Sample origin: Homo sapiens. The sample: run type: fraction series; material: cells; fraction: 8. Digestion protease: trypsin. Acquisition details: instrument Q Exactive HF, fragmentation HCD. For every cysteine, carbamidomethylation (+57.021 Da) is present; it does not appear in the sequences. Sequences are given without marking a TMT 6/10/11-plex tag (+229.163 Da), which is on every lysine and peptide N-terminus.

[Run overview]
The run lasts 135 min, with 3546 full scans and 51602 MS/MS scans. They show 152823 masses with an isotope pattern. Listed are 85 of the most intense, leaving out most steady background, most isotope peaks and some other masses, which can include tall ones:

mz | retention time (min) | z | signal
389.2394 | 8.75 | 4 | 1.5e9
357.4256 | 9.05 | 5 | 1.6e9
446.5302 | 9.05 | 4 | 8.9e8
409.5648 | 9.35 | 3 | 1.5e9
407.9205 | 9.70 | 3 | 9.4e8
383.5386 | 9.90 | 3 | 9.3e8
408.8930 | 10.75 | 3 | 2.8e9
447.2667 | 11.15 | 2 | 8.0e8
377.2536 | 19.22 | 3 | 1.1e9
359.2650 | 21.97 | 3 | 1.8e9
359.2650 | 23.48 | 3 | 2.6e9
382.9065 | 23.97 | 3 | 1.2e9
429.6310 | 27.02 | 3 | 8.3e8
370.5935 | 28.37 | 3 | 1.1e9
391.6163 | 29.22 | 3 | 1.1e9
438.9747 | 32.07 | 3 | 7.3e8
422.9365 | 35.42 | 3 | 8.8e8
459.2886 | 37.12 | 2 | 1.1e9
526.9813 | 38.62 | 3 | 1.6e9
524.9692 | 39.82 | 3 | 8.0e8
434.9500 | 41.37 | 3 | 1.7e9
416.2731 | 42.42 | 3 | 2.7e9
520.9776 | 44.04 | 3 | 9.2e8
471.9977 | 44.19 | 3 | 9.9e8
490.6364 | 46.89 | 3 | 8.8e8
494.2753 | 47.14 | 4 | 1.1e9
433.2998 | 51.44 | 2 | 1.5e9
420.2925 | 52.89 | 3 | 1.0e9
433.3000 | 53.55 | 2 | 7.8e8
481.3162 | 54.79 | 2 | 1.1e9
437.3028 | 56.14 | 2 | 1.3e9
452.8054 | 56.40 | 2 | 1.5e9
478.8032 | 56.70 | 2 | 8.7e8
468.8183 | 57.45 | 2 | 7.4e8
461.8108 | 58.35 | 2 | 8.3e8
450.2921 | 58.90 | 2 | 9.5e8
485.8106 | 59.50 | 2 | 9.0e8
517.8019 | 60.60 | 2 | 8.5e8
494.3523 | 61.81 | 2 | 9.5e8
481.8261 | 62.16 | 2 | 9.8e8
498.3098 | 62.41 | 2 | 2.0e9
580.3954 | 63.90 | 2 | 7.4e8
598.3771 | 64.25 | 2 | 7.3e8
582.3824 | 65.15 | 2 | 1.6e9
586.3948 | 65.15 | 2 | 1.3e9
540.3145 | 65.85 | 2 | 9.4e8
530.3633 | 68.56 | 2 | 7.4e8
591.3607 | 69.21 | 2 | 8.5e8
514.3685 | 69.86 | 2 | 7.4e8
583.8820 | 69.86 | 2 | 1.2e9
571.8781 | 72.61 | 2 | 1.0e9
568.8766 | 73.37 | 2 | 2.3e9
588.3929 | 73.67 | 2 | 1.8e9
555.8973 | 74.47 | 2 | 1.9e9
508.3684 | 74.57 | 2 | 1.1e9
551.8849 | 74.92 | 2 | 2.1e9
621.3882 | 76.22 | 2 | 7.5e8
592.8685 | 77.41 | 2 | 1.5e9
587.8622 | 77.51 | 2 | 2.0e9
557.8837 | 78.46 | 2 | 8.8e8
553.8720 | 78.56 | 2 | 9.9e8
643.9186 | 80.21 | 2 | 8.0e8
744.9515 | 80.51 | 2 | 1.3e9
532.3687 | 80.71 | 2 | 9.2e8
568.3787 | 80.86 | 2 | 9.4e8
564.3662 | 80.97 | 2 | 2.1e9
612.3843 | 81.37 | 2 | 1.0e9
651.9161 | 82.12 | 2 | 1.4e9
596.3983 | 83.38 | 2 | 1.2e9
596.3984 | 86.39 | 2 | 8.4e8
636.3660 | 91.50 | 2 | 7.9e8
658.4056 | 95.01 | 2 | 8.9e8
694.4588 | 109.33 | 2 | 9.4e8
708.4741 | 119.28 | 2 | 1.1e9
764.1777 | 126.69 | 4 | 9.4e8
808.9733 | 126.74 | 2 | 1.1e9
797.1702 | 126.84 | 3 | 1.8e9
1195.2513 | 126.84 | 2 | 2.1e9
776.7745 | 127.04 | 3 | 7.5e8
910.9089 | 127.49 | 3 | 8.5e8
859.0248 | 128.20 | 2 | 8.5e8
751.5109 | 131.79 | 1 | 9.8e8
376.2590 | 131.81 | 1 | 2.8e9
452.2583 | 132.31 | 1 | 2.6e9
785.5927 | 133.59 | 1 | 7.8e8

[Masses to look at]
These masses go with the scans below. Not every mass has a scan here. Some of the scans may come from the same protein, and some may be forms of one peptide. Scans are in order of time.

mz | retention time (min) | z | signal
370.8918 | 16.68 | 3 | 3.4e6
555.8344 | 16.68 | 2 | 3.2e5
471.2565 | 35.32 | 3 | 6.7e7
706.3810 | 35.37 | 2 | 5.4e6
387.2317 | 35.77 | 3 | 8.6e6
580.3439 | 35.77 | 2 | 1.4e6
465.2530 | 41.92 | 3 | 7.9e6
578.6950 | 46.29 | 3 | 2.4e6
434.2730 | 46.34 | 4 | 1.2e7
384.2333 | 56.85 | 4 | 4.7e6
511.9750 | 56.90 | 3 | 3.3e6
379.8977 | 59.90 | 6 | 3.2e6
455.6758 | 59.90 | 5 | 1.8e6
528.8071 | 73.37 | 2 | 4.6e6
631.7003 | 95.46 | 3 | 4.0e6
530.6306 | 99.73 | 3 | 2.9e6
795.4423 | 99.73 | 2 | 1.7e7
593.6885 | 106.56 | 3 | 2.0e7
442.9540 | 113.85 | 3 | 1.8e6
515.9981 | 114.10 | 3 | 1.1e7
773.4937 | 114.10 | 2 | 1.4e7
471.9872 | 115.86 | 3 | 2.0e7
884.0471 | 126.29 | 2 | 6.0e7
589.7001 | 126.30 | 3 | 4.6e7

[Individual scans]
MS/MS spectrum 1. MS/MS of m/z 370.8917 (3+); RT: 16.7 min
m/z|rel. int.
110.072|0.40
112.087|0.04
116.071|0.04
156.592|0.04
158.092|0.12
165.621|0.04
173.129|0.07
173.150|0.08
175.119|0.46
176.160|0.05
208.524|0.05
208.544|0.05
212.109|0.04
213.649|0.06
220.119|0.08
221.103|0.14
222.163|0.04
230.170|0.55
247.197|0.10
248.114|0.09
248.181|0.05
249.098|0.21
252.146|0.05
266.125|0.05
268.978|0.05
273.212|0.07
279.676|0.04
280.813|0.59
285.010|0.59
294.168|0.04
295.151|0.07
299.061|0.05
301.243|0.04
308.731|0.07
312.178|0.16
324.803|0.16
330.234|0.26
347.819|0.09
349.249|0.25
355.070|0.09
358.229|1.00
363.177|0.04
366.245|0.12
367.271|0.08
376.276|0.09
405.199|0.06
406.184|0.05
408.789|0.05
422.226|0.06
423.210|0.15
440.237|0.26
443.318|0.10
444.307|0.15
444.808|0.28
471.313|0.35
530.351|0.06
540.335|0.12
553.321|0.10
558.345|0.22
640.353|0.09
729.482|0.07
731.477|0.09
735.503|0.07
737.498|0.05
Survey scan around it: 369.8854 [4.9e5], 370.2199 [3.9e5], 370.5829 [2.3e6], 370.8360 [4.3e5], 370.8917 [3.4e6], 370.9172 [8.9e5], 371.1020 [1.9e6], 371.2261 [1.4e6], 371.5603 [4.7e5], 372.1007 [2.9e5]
Peptide: QISIQHR (90%); or QLSLQHR (5%)
Leucine and isoleucine cannot be told apart here.
Protein: Serine/threonine-protein kinase tousled-like 2 (TLK2, Q86UE8) (or a close relative)
Annotation (top candidate): H immonium at 110.072, R-NH3 immonium at 112.087, y2++ at 156.592, y1-NH3 at 158.092, y1 at 175.119, y3-NH3++ at 212.109, intact tag at 230.170, QH internal at 266.125, y2-H2O at 294.168, y2-NH3 at 295.151, y2 at 312.178, a1 at 330.234, b1 at 358.229, y3-H2O at 422.226, y3-NH3 at 423.210, y3 at 440.237, a2 at 443.318, b2 at 471.313, a3 at 530.351, b3-H2O at 540.335, y4 at 553.321, b3 at 558.345, y5 at 640.353

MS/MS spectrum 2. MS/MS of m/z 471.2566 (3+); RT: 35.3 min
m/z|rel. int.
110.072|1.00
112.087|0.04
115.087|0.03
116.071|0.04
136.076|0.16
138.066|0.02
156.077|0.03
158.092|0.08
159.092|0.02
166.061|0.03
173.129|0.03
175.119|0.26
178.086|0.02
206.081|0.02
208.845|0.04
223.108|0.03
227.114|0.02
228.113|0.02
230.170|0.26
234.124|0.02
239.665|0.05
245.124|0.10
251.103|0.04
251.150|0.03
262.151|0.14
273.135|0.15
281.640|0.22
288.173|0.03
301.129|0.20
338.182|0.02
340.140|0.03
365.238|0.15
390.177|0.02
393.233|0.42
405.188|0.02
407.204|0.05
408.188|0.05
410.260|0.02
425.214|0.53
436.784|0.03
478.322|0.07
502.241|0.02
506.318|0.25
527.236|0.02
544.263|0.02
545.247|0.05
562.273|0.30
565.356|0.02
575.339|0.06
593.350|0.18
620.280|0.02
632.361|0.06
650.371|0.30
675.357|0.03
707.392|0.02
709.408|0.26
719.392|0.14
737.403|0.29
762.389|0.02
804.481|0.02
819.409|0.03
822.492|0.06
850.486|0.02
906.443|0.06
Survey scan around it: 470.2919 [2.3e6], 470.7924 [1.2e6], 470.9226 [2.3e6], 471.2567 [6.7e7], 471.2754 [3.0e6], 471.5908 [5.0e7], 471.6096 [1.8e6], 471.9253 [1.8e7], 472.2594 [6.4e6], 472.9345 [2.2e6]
Peptide: YISGSIHYSR (99%)
Protein: Beta-galactosidase (GLB1, P16278)
Annotation: H immonium at 110.072, R-NH3 immonium at 112.087, Y immonium at 136.076, y1-NH3 at 158.092, y1 at 175.119, YS-CO internal at 223.108, intact tag at 230.170, y2-NH3 at 245.124, YS internal at 251.103, IH internal at 251.150, y2 at 262.151, HY-CO internal at 273.135, y4++ at 281.640, HY internal at 301.129, y5++ at 338.182, a1 at 365.238, b1 at 393.233, y3-H2O at 407.204, y3-NH3 at 408.188, y3 at 425.214, a2 at 478.322, b2 at 506.318, y4-H2O at 544.263, y4-NH3 at 545.247, y4 at 562.273, a3 at 565.356, b3-H2O at 575.339, b3 at 593.350, b4-H2O at 632.361, b4 at 650.371, y5 at 675.357, a5 at 709.408, b5-H2O at 719.392, b5 at 737.403, y6 at 762.389, y7 at 819.409, a6 at 822.492, b6 at 850.486, y8 at 906.443

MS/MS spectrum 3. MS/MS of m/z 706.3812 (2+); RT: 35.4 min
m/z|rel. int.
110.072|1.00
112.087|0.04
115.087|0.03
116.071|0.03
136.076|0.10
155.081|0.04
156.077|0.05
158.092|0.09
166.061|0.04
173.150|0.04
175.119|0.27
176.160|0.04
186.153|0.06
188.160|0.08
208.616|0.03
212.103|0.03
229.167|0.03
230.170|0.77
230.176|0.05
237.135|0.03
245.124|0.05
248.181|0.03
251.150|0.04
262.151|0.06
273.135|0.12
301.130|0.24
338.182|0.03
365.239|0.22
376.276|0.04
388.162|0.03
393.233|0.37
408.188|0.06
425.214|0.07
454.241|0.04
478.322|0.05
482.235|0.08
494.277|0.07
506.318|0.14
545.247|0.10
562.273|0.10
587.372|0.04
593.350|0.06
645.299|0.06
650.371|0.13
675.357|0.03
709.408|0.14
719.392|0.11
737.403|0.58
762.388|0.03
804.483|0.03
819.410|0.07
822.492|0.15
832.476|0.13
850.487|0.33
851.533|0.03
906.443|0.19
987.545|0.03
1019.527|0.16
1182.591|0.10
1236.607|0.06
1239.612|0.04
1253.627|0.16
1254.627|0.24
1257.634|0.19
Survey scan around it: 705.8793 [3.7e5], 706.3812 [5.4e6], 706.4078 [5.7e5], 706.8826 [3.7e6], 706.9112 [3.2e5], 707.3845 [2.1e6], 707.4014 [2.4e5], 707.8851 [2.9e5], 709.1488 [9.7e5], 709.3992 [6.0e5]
Same neutral mass as scan 2, in a different charge state and at about the same time. The peaks in common include scan 2's y2, y3, y4, y5, y5++, y6, y7 and y8.
Peptide: YISGSIHYSR (99%)
Protein: Beta-galactosidase (GLB1, P16278)
Annotation: H immonium at 110.072, R-NH3 immonium at 112.087, Y immonium at 136.076, y1-NH3 at 158.092, y1 at 175.119, intact tag at 230.170, y2-NH3 at 245.124, IH internal at 251.150, y2 at 262.151, HY-CO internal at 273.135, HY internal at 301.130, y5++ at 338.182, a1 at 365.239, HYS internal at 388.162, b1 at 393.233, y3-NH3 at 408.188, y3 at 425.214, a2 at 478.322, b7++ at 494.277, b2 at 506.318, y4-NH3 at 545.247, y4 at 562.273, b3 at 593.350, b4 at 650.371, y5 at 675.357, a5 at 709.408, b5-H2O at 719.392, b5 at 737.403, y6 at 762.388, y7 at 819.410, a6 at 822.492, b6-H2O at 832.476, b6 at 850.487, y8 at 906.443, b7 at 987.545, y9 at 1019.527

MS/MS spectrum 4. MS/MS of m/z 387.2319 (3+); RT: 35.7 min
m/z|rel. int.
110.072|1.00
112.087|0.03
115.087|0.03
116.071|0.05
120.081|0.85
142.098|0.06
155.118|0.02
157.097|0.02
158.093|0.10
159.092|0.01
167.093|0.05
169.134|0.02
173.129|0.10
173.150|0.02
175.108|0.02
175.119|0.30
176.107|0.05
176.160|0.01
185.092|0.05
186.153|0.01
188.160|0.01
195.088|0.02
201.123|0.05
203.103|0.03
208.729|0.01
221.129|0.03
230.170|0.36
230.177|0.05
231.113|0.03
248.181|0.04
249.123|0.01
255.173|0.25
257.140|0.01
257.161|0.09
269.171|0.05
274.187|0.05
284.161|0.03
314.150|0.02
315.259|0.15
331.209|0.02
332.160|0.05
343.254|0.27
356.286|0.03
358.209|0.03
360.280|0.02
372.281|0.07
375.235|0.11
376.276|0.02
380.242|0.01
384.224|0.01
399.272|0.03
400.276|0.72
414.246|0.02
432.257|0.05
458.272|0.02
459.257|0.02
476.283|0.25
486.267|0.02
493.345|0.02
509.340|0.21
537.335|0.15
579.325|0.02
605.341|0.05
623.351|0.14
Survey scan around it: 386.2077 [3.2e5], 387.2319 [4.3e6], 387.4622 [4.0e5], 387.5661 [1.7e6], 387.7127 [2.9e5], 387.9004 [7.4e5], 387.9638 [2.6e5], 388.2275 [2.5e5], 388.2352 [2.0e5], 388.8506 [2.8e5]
Peptide: LGHFTTVR (99%)
Protein: Serine/threonine-protein kinase tousled-like 2 (TLK2, Q86UE8) (or a close relative)
Annotation: H immonium at 110.072, R-NH3 immonium at 112.087, F immonium at 120.081, y1-NH3 at 158.093, GH-CO internal at 167.093, TV-CO internal at 173.129, TT-CO internal at 175.108, y1 at 175.119, TT-H2O internal at 185.092, GH internal at 195.088, TV internal at 201.123, TT internal at 203.103, FT-CO internal at 221.129, intact tag at 230.170, FT-H2O internal at 231.113, FT internal at 249.123, y2-NH3 at 257.161, b3++ at 269.171, y2 at 274.187, a1 at 315.259, b1 at 343.254, y3-NH3 at 358.209, a2 at 372.281, y3 at 375.235, b5-H2O++ at 384.224, b2 at 400.276, y4-H2O at 458.272, y4-NH3 at 459.257, y4 at 476.283, a3 at 509.340, b3 at 537.335, y5-H2O at 605.341, y5 at 623.351

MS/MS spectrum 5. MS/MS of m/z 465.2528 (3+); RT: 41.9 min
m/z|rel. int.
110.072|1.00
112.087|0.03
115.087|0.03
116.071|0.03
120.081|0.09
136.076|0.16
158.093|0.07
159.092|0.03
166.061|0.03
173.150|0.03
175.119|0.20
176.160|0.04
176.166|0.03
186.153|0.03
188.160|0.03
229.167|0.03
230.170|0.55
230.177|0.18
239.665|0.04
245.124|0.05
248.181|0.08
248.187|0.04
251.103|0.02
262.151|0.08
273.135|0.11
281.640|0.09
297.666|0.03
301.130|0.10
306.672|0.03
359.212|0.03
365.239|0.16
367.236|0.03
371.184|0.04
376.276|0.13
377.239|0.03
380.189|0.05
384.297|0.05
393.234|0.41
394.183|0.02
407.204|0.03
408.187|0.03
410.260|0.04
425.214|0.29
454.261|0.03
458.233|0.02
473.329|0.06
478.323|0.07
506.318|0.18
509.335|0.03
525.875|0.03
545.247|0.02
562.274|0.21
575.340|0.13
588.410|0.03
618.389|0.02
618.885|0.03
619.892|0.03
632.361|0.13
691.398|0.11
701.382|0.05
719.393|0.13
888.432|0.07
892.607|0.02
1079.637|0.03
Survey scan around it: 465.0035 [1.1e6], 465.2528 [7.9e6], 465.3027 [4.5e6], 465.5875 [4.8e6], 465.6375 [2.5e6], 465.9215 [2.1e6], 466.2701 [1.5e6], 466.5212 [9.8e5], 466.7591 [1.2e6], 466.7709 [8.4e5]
Against scan 3, this peptide measures about 18.01 Da lighter. The peaks in common include that scan's b1, b2, y1, y2, y3 and y4. Shifted by that mass: that scan's b3 to 575.340, b4 to 632.361, b5 to 719.393, y8 to 888.432.
Peptide: YIS(-18.01)GSIHYSR (85%); or YISGS(-18.01)IHYSR (5%)
The peaks do not settle the modification site.
Protein: Beta-galactosidase (GLB1, P16278)
Annotation (top candidate): H immonium at 110.072, R-NH3 immonium at 112.087, Y immonium at 136.076, y1-NH3 at 158.093, y1 at 175.119, intact tag at 230.170, y2-NH3 at 245.124, YS internal at 251.103, y2 at 262.151, HY-CO internal at 273.135, y4++ at 281.640, HY internal at 301.130, a1 at 365.239, b1 at 393.234, y3-H2O at 407.204, y3-NH3 at 408.187, y3 at 425.214, a2 at 478.323, b2 at 506.318, y4-NH3 at 545.247, y4 at 562.274, b3 at 575.340, b4 at 632.361, a5 at 691.398, b5-H2O at 701.382, b5 at 719.393, y8 at 888.432

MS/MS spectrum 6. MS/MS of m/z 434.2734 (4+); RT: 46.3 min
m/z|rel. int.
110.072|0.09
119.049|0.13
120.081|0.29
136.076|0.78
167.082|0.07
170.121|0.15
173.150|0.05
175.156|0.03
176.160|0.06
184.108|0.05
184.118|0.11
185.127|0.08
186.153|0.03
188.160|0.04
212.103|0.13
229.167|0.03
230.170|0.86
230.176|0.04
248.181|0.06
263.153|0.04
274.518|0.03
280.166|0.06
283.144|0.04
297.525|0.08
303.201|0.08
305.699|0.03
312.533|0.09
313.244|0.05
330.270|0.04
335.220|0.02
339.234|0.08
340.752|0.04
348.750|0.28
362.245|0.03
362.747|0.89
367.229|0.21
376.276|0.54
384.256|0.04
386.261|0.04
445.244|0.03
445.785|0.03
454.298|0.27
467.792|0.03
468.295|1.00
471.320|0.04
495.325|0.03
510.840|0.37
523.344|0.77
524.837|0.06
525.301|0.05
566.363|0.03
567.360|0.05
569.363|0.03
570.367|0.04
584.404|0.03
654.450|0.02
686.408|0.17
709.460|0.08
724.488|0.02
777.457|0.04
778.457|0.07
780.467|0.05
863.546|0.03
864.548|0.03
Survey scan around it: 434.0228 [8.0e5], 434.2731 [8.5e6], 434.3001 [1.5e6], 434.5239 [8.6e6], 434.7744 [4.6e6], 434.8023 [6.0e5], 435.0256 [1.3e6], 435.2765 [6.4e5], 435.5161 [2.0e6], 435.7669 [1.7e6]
Peptide: HKPNIYFK (99%)
Protein: Developmentally-regulated GTP-binding protein 2 (DRG2, P55039)
Annotation: H immonium at 110.072, F immonium at 120.081, Y immonium at 136.076, PN-CO internal at 184.108, b1++ at 184.118, PN internal at 212.103, intact tag at 230.170, b3+++ at 274.518, b4+++ at 312.533, a1 at 339.234, b2++ at 362.747, b1 at 367.229, y1 at 376.276, b4++ at 468.295, y2 at 523.344, b5++ at 524.837, KPN internal at 569.363, y3 at 686.408, b2 at 724.488

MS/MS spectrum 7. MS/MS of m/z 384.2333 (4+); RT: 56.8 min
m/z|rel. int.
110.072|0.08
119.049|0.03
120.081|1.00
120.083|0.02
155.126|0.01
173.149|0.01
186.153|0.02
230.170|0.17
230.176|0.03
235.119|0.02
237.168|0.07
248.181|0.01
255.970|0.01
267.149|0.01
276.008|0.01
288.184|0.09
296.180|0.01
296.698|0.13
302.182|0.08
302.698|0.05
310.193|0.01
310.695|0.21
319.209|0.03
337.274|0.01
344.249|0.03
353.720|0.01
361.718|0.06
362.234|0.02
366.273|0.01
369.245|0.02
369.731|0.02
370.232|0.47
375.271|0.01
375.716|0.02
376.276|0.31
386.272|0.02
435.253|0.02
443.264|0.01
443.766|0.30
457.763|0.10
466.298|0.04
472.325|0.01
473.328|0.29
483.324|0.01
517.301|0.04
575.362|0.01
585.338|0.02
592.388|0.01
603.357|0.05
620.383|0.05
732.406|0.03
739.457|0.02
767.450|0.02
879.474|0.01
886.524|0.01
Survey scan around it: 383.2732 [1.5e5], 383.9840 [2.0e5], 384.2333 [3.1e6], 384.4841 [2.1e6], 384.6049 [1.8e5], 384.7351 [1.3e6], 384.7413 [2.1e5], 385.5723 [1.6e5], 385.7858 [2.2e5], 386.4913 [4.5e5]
Peptide: RPHFFFPK (99%)
Protein: Clusterin (CLU, P10909)
Annotation: H immonium at 110.072, F immonium at 120.081, intact tag at 230.170, PH internal at 235.119, y2++ at 237.168, b3-NH3++ at 302.182, b3++ at 310.695, b4-NH3++ at 375.716, y1 at 376.276, b1 at 386.272, b5++ at 457.763, b2-NH3 at 466.298, y2 at 473.328, b2 at 483.324, a3 at 592.388, b3-NH3 at 603.357, b3 at 620.383, a4 at 739.457, b4 at 767.450

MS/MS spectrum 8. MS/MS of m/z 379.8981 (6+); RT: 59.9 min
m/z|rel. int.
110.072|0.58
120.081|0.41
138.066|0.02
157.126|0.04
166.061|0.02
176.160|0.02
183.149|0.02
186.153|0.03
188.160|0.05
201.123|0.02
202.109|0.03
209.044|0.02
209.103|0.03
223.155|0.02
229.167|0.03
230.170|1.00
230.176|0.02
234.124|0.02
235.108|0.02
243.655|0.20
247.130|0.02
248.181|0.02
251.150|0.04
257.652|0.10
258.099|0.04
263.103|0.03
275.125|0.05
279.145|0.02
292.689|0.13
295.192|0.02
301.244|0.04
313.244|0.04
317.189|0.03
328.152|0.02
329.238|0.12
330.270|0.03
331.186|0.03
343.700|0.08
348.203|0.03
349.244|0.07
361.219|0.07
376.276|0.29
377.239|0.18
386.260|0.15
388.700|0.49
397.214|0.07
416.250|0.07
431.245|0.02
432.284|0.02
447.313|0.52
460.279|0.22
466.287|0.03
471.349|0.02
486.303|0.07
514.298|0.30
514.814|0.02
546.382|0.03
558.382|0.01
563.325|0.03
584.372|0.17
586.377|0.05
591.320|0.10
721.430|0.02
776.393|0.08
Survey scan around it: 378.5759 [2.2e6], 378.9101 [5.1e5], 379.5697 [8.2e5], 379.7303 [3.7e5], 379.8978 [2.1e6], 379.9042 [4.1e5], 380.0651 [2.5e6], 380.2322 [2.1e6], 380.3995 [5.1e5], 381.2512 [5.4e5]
Peptide: FHFDIKPPLHHAK (99%)
Protein: tRNA N6-adenosine threonylcarbamoyltransferase, mitochondrial (OSGEPL1, Q9H4B0)
Annotation: H immonium at 110.072, F immonium at 120.081, HA internal at 209.103, LH-CO internal at 223.155, intact tag at 230.170, FD-CO internal at 235.108, HH-CO internal at 247.130, LH internal at 251.150, b2++ at 257.652, FD internal at 263.103, HH internal at 275.125, y3++ at 292.689, b3++ at 331.186, PLH internal at 348.203, a1 at 349.244, y4++ at 361.219, y1 at 376.276, b1 at 377.239, b4++ at 388.700, b6+++ at 416.250, y2 at 447.313, y6++ at 466.287, IK internal at 471.349, a2 at 486.303, b2 at 514.298, y7++ at 514.814, y3 at 584.372, DIK internal at 586.377, y4 at 721.430, b4 at 776.393

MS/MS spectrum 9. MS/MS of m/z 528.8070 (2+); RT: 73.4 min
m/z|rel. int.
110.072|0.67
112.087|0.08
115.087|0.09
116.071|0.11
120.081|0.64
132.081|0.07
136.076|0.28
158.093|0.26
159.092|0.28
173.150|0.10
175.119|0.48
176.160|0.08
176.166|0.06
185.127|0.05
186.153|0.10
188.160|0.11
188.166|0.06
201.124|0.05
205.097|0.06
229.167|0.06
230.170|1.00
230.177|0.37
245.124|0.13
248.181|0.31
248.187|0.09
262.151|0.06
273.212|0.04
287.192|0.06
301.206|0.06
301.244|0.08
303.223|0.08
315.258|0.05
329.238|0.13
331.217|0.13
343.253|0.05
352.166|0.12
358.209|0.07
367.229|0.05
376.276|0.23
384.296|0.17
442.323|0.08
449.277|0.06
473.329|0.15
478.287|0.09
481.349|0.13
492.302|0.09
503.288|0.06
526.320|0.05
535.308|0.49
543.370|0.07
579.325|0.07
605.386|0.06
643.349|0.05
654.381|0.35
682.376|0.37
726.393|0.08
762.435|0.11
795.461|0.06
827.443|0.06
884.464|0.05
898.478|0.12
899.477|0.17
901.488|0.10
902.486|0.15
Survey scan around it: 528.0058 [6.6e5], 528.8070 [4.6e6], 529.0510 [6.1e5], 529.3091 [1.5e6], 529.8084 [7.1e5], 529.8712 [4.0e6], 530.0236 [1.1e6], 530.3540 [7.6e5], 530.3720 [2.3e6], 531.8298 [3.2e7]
Peptide: TFGFLSR (99%)
Protein: Transmembrane protein 186 (TMEM186, Q96B77)
Annotation: R-NH3 immonium at 112.087, F immonium at 120.081, y1-NH3 at 158.093, y1 at 175.119, intact tag at 230.170, y2-NH3 at 245.124, y2 at 262.151, a1 at 303.223, b1 at 331.217, FGF internal at 352.166, y3-NH3 at 358.209, b2 at 478.287, b3 at 535.308, y5 at 579.325, a4 at 654.381, b4 at 682.376, y6 at 726.393, b5 at 795.461

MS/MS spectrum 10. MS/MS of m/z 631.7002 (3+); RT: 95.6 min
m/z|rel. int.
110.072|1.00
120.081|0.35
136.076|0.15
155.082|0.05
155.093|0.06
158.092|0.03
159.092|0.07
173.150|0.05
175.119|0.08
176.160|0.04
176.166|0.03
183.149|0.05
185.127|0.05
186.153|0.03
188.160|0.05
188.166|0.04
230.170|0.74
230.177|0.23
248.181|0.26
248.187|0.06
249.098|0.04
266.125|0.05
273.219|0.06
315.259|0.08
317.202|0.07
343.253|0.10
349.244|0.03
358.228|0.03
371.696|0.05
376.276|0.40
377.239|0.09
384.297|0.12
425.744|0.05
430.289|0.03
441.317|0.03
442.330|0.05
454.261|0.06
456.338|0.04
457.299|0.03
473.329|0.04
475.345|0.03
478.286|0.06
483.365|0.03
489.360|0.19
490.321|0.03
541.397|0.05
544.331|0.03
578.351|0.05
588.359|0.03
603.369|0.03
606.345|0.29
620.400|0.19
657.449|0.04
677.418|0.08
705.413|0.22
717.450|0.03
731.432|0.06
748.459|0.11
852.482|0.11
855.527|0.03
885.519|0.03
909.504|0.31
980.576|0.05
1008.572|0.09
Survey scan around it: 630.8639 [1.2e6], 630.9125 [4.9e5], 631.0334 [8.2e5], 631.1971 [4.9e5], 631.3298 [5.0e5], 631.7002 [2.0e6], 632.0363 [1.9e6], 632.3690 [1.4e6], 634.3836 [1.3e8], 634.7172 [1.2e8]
Peptide: FTQVFGVHQMLK (99%)
Protein: Transmembrane protein 186 (TMEM186, Q96B77)
Annotation: H immonium at 110.072, F immonium at 120.081, intact tag at 230.170, HQ internal at 266.125, a1 at 349.244, y1 at 376.276, b1 at 377.239, b2 at 478.286, y2 at 489.360, a3 at 578.351, y3-NH3 at 603.369, b3 at 606.345, y3 at 620.400, a4 at 677.418, b4 at 705.413, y4-NH3 at 731.432, y4 at 748.459, b5 at 852.482, y5 at 885.519, b6 at 909.504, a7 at 980.576, b7 at 1008.572

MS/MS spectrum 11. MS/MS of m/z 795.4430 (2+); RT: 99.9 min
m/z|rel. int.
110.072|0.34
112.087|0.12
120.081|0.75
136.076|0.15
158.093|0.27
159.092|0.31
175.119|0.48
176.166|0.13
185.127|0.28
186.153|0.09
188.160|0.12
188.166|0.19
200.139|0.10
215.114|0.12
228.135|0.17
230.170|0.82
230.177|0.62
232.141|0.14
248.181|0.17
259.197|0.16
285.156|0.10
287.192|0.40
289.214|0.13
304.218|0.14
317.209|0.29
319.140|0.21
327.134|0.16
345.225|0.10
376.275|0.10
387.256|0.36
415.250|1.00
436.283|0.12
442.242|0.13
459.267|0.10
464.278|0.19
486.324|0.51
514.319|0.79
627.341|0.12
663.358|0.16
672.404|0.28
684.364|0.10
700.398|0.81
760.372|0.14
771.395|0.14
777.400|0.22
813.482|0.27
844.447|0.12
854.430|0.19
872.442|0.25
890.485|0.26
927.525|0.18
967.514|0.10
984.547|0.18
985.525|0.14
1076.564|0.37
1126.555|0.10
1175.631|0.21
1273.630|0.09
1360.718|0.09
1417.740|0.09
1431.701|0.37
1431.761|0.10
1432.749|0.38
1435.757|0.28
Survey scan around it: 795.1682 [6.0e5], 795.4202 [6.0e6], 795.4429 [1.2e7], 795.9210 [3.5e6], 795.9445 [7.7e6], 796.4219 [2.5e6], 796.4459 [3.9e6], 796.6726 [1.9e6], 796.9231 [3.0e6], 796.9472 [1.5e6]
Peptide: GQVWINGFNLGR (99%)
Protein: Beta-galactosidase (GLB1, P16278) (or a close relative)
Annotation: R-NH3 immonium at 112.087, F immonium at 120.081, y1-NH3 at 158.093, W immonium at 159.092, y1 at 175.119, QV-CO internal at 200.139, y2-NH3 at 215.114, QV internal at 228.135, intact tag at 230.170, y2 at 232.141, a1 at 259.197, ING internal at 285.156, b1 at 287.192, NGF internal at 319.140, y3 at 345.225, a2 at 387.256, b2 at 415.250, y4-NH3 at 442.242, y4 at 459.267, a3 at 486.324, b3 at 514.319, y6 at 663.358, a4 at 672.404, b4 at 700.398, y7-NH3 at 760.372, y7 at 777.400, b5 at 813.482, y8 at 890.485, b6 at 927.525, b7-NH3 at 967.514, b7 at 984.547, y9 at 1076.564, y10 at 1175.631

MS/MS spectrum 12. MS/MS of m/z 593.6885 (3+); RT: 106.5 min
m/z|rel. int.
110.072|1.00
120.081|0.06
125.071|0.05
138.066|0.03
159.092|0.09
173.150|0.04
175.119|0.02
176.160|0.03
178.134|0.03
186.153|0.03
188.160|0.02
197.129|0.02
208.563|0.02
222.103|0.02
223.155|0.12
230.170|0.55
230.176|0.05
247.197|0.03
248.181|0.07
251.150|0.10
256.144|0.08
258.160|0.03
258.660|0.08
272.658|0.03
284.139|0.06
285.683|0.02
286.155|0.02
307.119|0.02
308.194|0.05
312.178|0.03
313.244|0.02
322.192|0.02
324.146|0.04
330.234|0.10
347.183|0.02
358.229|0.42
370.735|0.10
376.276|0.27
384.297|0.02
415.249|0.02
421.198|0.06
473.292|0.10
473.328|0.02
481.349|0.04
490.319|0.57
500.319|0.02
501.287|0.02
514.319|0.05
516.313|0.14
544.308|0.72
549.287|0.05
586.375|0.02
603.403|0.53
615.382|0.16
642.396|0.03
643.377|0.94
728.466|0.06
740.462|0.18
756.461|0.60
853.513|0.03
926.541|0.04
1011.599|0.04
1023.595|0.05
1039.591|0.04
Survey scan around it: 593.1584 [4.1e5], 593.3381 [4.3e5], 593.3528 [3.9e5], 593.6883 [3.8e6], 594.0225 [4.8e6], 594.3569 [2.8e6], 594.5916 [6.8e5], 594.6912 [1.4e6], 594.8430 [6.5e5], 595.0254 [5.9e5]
Peptide: QWVIPWHLNK (99%)
Protein: Large ribosomal subunit protein uL29m (MRPL47, Q9HD33)
Annotation: H immonium at 110.072, W immonium at 159.092, HL-CO internal at 223.155, intact tag at 230.170, HL internal at 251.150, PW-CO internal at 256.144, WV-CO internal at 258.160, PW internal at 284.139, WV internal at 286.155, WH internal at 324.146, a1 at 330.234, b1 at 358.229, y4++ at 370.735, y1 at 376.276, PWH internal at 421.198, y2-NH3 at 473.292, y2 at 490.319, a2 at 516.313, b2 at 544.308, y3-NH3 at 586.375, y3 at 603.403, a3 at 615.382, b3 at 643.377, a4 at 728.466, y4 at 740.462, b4 at 756.461, b5 at 853.513, y5 at 926.541, a6 at 1011.599, y6 at 1023.595, b6 at 1039.591

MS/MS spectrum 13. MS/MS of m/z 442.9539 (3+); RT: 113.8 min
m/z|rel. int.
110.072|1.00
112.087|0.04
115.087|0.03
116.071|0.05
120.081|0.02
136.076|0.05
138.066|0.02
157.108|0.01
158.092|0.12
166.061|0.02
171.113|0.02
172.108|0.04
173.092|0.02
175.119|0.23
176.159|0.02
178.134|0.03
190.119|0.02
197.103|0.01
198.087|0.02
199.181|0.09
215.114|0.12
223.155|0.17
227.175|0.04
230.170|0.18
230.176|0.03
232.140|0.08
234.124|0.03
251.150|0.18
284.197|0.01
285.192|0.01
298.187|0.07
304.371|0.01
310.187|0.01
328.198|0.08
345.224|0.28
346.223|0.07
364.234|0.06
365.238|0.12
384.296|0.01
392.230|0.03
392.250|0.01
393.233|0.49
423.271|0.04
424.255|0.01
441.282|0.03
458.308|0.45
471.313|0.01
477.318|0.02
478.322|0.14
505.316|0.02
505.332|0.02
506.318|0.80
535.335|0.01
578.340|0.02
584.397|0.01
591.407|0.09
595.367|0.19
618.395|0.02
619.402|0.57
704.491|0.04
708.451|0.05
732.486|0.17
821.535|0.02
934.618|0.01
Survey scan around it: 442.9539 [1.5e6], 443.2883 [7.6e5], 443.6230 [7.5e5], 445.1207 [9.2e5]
Peptide: YLLLHLLGR (99%)
Protein: Serine/threonine-protein kinase tousled-like 2 (TLK2, Q86UE8) (or a close relative)
Annotation: H immonium at 110.072, R-NH3 immonium at 112.087, Y immonium at 136.076, y1-H2O at 157.108, y1-NH3 at 158.092, LG internal at 171.113, y1 at 175.119, LL-CO internal at 199.181, y2-NH3 at 215.114, LH-CO internal at 223.155, LL internal at 227.175, intact tag at 230.170, y2 at 232.140, LH internal at 251.150, LLG internal at 284.197, y5++ at 298.187, y3-NH3 at 328.198, y3 at 345.224, LLH internal at 364.234, a1 at 365.238, b1 at 393.233, y4-NH3 at 441.282, y4 at 458.308, LLLH internal at 477.318, a2 at 478.322, b2 at 506.318, y5-NH3 at 578.340, a3 at 591.407, y5 at 595.367, b3 at 619.402, a4 at 704.491, y6 at 708.451, b4 at 732.486, y7 at 821.535, y8 at 934.618

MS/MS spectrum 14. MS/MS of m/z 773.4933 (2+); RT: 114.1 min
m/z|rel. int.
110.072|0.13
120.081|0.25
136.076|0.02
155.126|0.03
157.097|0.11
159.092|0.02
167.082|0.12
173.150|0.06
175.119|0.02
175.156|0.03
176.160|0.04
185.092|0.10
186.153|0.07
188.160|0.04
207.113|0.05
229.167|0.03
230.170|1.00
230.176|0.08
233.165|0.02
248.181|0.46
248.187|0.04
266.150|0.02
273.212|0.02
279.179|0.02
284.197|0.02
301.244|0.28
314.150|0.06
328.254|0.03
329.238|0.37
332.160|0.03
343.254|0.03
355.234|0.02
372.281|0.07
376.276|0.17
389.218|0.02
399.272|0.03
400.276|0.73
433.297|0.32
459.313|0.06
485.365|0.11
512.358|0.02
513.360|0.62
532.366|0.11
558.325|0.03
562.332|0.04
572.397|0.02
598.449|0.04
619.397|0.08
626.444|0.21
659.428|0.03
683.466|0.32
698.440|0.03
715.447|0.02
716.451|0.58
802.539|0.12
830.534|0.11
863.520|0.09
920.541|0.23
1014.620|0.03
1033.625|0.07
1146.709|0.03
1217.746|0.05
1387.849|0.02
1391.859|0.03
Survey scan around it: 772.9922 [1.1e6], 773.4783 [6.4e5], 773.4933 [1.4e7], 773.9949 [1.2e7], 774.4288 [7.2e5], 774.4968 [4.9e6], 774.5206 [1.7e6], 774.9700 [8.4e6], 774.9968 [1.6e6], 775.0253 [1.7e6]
Peptide: VALIGFPSVGK (99%)
Protein: Developmentally-regulated GTP-binding protein 2 (DRG2, P55039)
Annotation: F immonium at 120.081, VG internal at 157.097, PS-H2O internal at 167.082, PS internal at 185.092, intact tag at 230.170, LIG internal at 284.197, a1 at 301.244, FPS-H2O internal at 314.150, b1 at 329.238, FPS internal at 332.160, ALIG internal at 355.234, a2 at 372.281, y1 at 376.276, b2 at 400.276, y2 at 433.297, a3 at 485.365, b3 at 513.360, y3 at 532.366, a4 at 598.449, y4 at 619.397, b4 at 626.444, b5 at 683.466, y5-H2O at 698.440, y5 at 716.451, a6 at 802.539, b6 at 830.534, y6 at 863.520, y7 at 920.541, b8 at 1014.620, y8 at 1033.625, y9 at 1146.709, y10 at 1217.746

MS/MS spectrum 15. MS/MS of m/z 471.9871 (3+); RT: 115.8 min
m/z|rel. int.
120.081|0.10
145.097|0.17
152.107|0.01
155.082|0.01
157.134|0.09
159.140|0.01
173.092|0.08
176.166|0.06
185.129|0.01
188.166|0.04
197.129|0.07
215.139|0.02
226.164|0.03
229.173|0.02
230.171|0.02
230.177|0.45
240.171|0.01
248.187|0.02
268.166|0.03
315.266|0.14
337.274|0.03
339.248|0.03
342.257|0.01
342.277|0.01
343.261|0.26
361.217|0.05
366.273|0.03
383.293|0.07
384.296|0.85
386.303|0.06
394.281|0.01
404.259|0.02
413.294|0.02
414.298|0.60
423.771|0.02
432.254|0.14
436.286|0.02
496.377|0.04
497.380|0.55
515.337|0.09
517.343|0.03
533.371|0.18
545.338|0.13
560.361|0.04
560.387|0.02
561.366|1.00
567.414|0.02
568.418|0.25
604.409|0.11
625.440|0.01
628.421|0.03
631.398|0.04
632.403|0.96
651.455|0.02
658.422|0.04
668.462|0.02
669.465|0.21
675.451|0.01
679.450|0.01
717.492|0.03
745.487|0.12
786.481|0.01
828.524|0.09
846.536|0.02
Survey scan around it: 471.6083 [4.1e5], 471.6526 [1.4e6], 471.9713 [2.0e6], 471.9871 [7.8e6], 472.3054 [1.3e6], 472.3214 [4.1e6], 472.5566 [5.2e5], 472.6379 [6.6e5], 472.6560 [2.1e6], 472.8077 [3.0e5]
Peptide: no peptide assigned

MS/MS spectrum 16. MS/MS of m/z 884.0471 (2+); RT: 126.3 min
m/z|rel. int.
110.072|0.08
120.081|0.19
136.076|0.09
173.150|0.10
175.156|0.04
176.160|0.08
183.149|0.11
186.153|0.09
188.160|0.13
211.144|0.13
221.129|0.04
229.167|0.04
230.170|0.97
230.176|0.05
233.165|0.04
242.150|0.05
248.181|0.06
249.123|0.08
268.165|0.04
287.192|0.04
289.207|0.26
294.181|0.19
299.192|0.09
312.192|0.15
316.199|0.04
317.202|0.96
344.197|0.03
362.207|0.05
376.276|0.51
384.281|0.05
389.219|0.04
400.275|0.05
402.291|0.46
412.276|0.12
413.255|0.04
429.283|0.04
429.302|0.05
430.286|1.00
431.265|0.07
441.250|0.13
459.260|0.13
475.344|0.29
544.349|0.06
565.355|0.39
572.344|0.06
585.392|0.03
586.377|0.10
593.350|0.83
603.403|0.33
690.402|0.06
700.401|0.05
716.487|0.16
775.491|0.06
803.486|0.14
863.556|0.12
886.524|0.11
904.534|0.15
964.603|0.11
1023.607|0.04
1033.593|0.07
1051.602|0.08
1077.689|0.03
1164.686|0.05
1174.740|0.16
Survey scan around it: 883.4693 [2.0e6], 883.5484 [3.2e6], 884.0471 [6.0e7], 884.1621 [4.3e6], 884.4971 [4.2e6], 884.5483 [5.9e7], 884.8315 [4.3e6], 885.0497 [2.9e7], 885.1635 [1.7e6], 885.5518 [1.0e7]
Peptide: SLYPLTFIQVK (99%)
Protein: Beta-galactosidase (GLB1, P16278)
Annotation: F immonium at 120.081, Y immonium at 136.076, PL-CO internal at 183.149, PL internal at 211.144, TF-CO internal at 221.129, intact tag at 230.170, IQ internal at 242.150, TF internal at 249.123, a1 at 289.207, PLT-H2O internal at 294.181, PLT internal at 312.192, b1 at 317.202, LTF-H2O internal at 344.197, LTF internal at 362.207, y1 at 376.276, FIQ internal at 389.219, a2 at 402.291, b2-H2O at 412.276, b2 at 430.286, PLTF internal at 459.260, y2 at 475.344, a3 at 565.355, PLTFI internal at 572.344, y3-H2O at 585.392, y3-NH3 at 586.377, b3 at 593.350, y3 at 603.403, b4 at 690.402, PLTFIQ internal at 700.401, y4 at 716.487, a5 at 775.491, b5 at 803.486, y5 at 863.556, b6-H2O at 886.524, b6 at 904.534, y6 at 964.603, a7 at 1023.607, b7-H2O at 1033.593, b7 at 1051.602, y7 at 1077.689, b8 at 1164.686, y8 at 1174.740

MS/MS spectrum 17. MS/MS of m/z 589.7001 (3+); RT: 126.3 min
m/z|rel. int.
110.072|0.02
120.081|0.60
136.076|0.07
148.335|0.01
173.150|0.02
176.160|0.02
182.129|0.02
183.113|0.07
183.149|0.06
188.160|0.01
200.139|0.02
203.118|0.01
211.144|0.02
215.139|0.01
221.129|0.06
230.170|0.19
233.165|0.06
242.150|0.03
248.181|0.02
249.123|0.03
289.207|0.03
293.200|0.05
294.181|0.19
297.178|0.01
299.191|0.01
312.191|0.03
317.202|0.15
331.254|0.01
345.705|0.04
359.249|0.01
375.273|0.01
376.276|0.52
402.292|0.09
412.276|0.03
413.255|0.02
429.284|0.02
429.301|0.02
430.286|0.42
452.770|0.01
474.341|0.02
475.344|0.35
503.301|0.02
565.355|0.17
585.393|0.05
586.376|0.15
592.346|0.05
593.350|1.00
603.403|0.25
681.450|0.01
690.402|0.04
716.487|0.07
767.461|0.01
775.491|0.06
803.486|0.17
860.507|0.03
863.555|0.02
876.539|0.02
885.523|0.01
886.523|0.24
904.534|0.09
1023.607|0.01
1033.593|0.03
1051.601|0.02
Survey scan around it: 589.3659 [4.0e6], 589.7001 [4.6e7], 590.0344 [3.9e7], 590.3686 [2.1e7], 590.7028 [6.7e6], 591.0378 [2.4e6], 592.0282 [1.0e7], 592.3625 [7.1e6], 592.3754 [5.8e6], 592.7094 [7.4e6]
Same neutral mass as scan 16, at another charge and at about the same time. Shared peaks include scan 16's b5, b6, b7, y1, y2, y3, y4 and y5.
Peptide: SLYPLTFIQVK (99%)
Protein: Beta-galactosidase (GLB1, P16278)
Annotation: F immonium at 120.081, Y immonium at 136.076, PL-CO internal at 183.149, PL internal at 211.144, LT internal at 215.139, TF-CO internal at 221.129, intact tag at 230.170, IQ internal at 242.150, TF internal at 249.123, a1 at 289.207, PLT-H2O internal at 294.181, PLT internal at 312.191, b1 at 317.202, y1-NH3 at 359.249, y1 at 376.276, a2 at 402.292, b2-H2O at 412.276, b2 at 430.286, y2 at 475.344, a3 at 565.355, y3-H2O at 585.393, y3-NH3 at 586.376, b3 at 593.350, y3 at 603.403, b4 at 690.402, y4 at 716.487, a5 at 775.491, b5 at 803.486, y5 at 863.555, a6 at 876.539, b6-H2O at 886.523, b6 at 904.534, a7 at 1023.607, b7-H2O at 1033.593, b7 at 1051.601

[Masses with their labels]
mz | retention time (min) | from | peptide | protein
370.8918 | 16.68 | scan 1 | QISIQHR | TLK2 (or a close relative)
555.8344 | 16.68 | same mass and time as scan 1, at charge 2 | QISIQHR | TLK2 (or a close relative)
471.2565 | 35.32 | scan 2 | YISGSIHYSR | GLB1
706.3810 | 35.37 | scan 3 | YISGSIHYSR | GLB1
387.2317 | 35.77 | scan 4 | LGHFTTVR | TLK2 (or a close relative)
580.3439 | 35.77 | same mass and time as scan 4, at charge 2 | LGHFTTVR | TLK2 (or a close relative)
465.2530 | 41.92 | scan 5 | YIS(-18.01)GSIHYSR (site uncertain) | GLB1
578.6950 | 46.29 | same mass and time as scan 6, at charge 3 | HKPNIYFK | DRG2
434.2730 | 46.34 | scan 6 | HKPNIYFK | DRG2
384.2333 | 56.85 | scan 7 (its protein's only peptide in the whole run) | RPHFFFPK | CLU (rests on one peptide)
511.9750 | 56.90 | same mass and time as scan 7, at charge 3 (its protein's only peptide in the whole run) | RPHFFFPK | CLU (rests on one peptide)
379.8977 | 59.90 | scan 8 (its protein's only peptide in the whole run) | FHFDIKPPLHHAK | OSGEPL1 (rests on one peptide)
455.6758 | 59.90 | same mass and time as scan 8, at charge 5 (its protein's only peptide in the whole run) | FHFDIKPPLHHAK | OSGEPL1 (rests on one peptide)
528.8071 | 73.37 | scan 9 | TFGFLSR | TMEM186
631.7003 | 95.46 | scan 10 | FTQVFGVHQMLK | TMEM186
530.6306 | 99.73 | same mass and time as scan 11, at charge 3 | GQVWINGFNLGR | GLB1 (or a close relative)
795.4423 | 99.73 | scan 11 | GQVWINGFNLGR | GLB1 (or a close relative)
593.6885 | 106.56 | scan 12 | QWVIPWHLNK | MRPL47
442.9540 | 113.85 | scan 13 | YLLLHLLGR | TLK2 (or a close relative)
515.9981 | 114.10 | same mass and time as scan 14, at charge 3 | VALIGFPSVGK | DRG2
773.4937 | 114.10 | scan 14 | VALIGFPSVGK | DRG2
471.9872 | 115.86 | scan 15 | unlabelled | -
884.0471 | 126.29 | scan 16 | SLYPLTFIQVK | GLB1
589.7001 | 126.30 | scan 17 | SLYPLTFIQVK | GLB1

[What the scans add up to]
- Scans 1, 4 and 13: 3 peptides of Serine/threonine-protein kinase tousled-like 2 (TLK2, Q86UE8). These scans cover residues 200-206, 296-303 and 462-470 of its 772 residues. Each could also come from a close relative.
- Scans 2, 3, 5, 11, 16 and 17: 3 peptides of Beta-galactosidase (GLB1, P16278). These scans cover residues 50-59, 400-410 and 579-590 of its 677 residues. 1 of the peptides could also come from a close relative.
- Scans 6 and 14: 2 peptides of Developmentally-regulated GTP-binding protein 2 (DRG2, P55039). These scans cover residues 65-75 and 173-180 of its 364 residues.
- Scans 9 and 10: 2 peptides of Transmembrane protein 186 (TMEM186, Q96B77). These scans cover residues 67-73 and 202-213 of its 213 residues.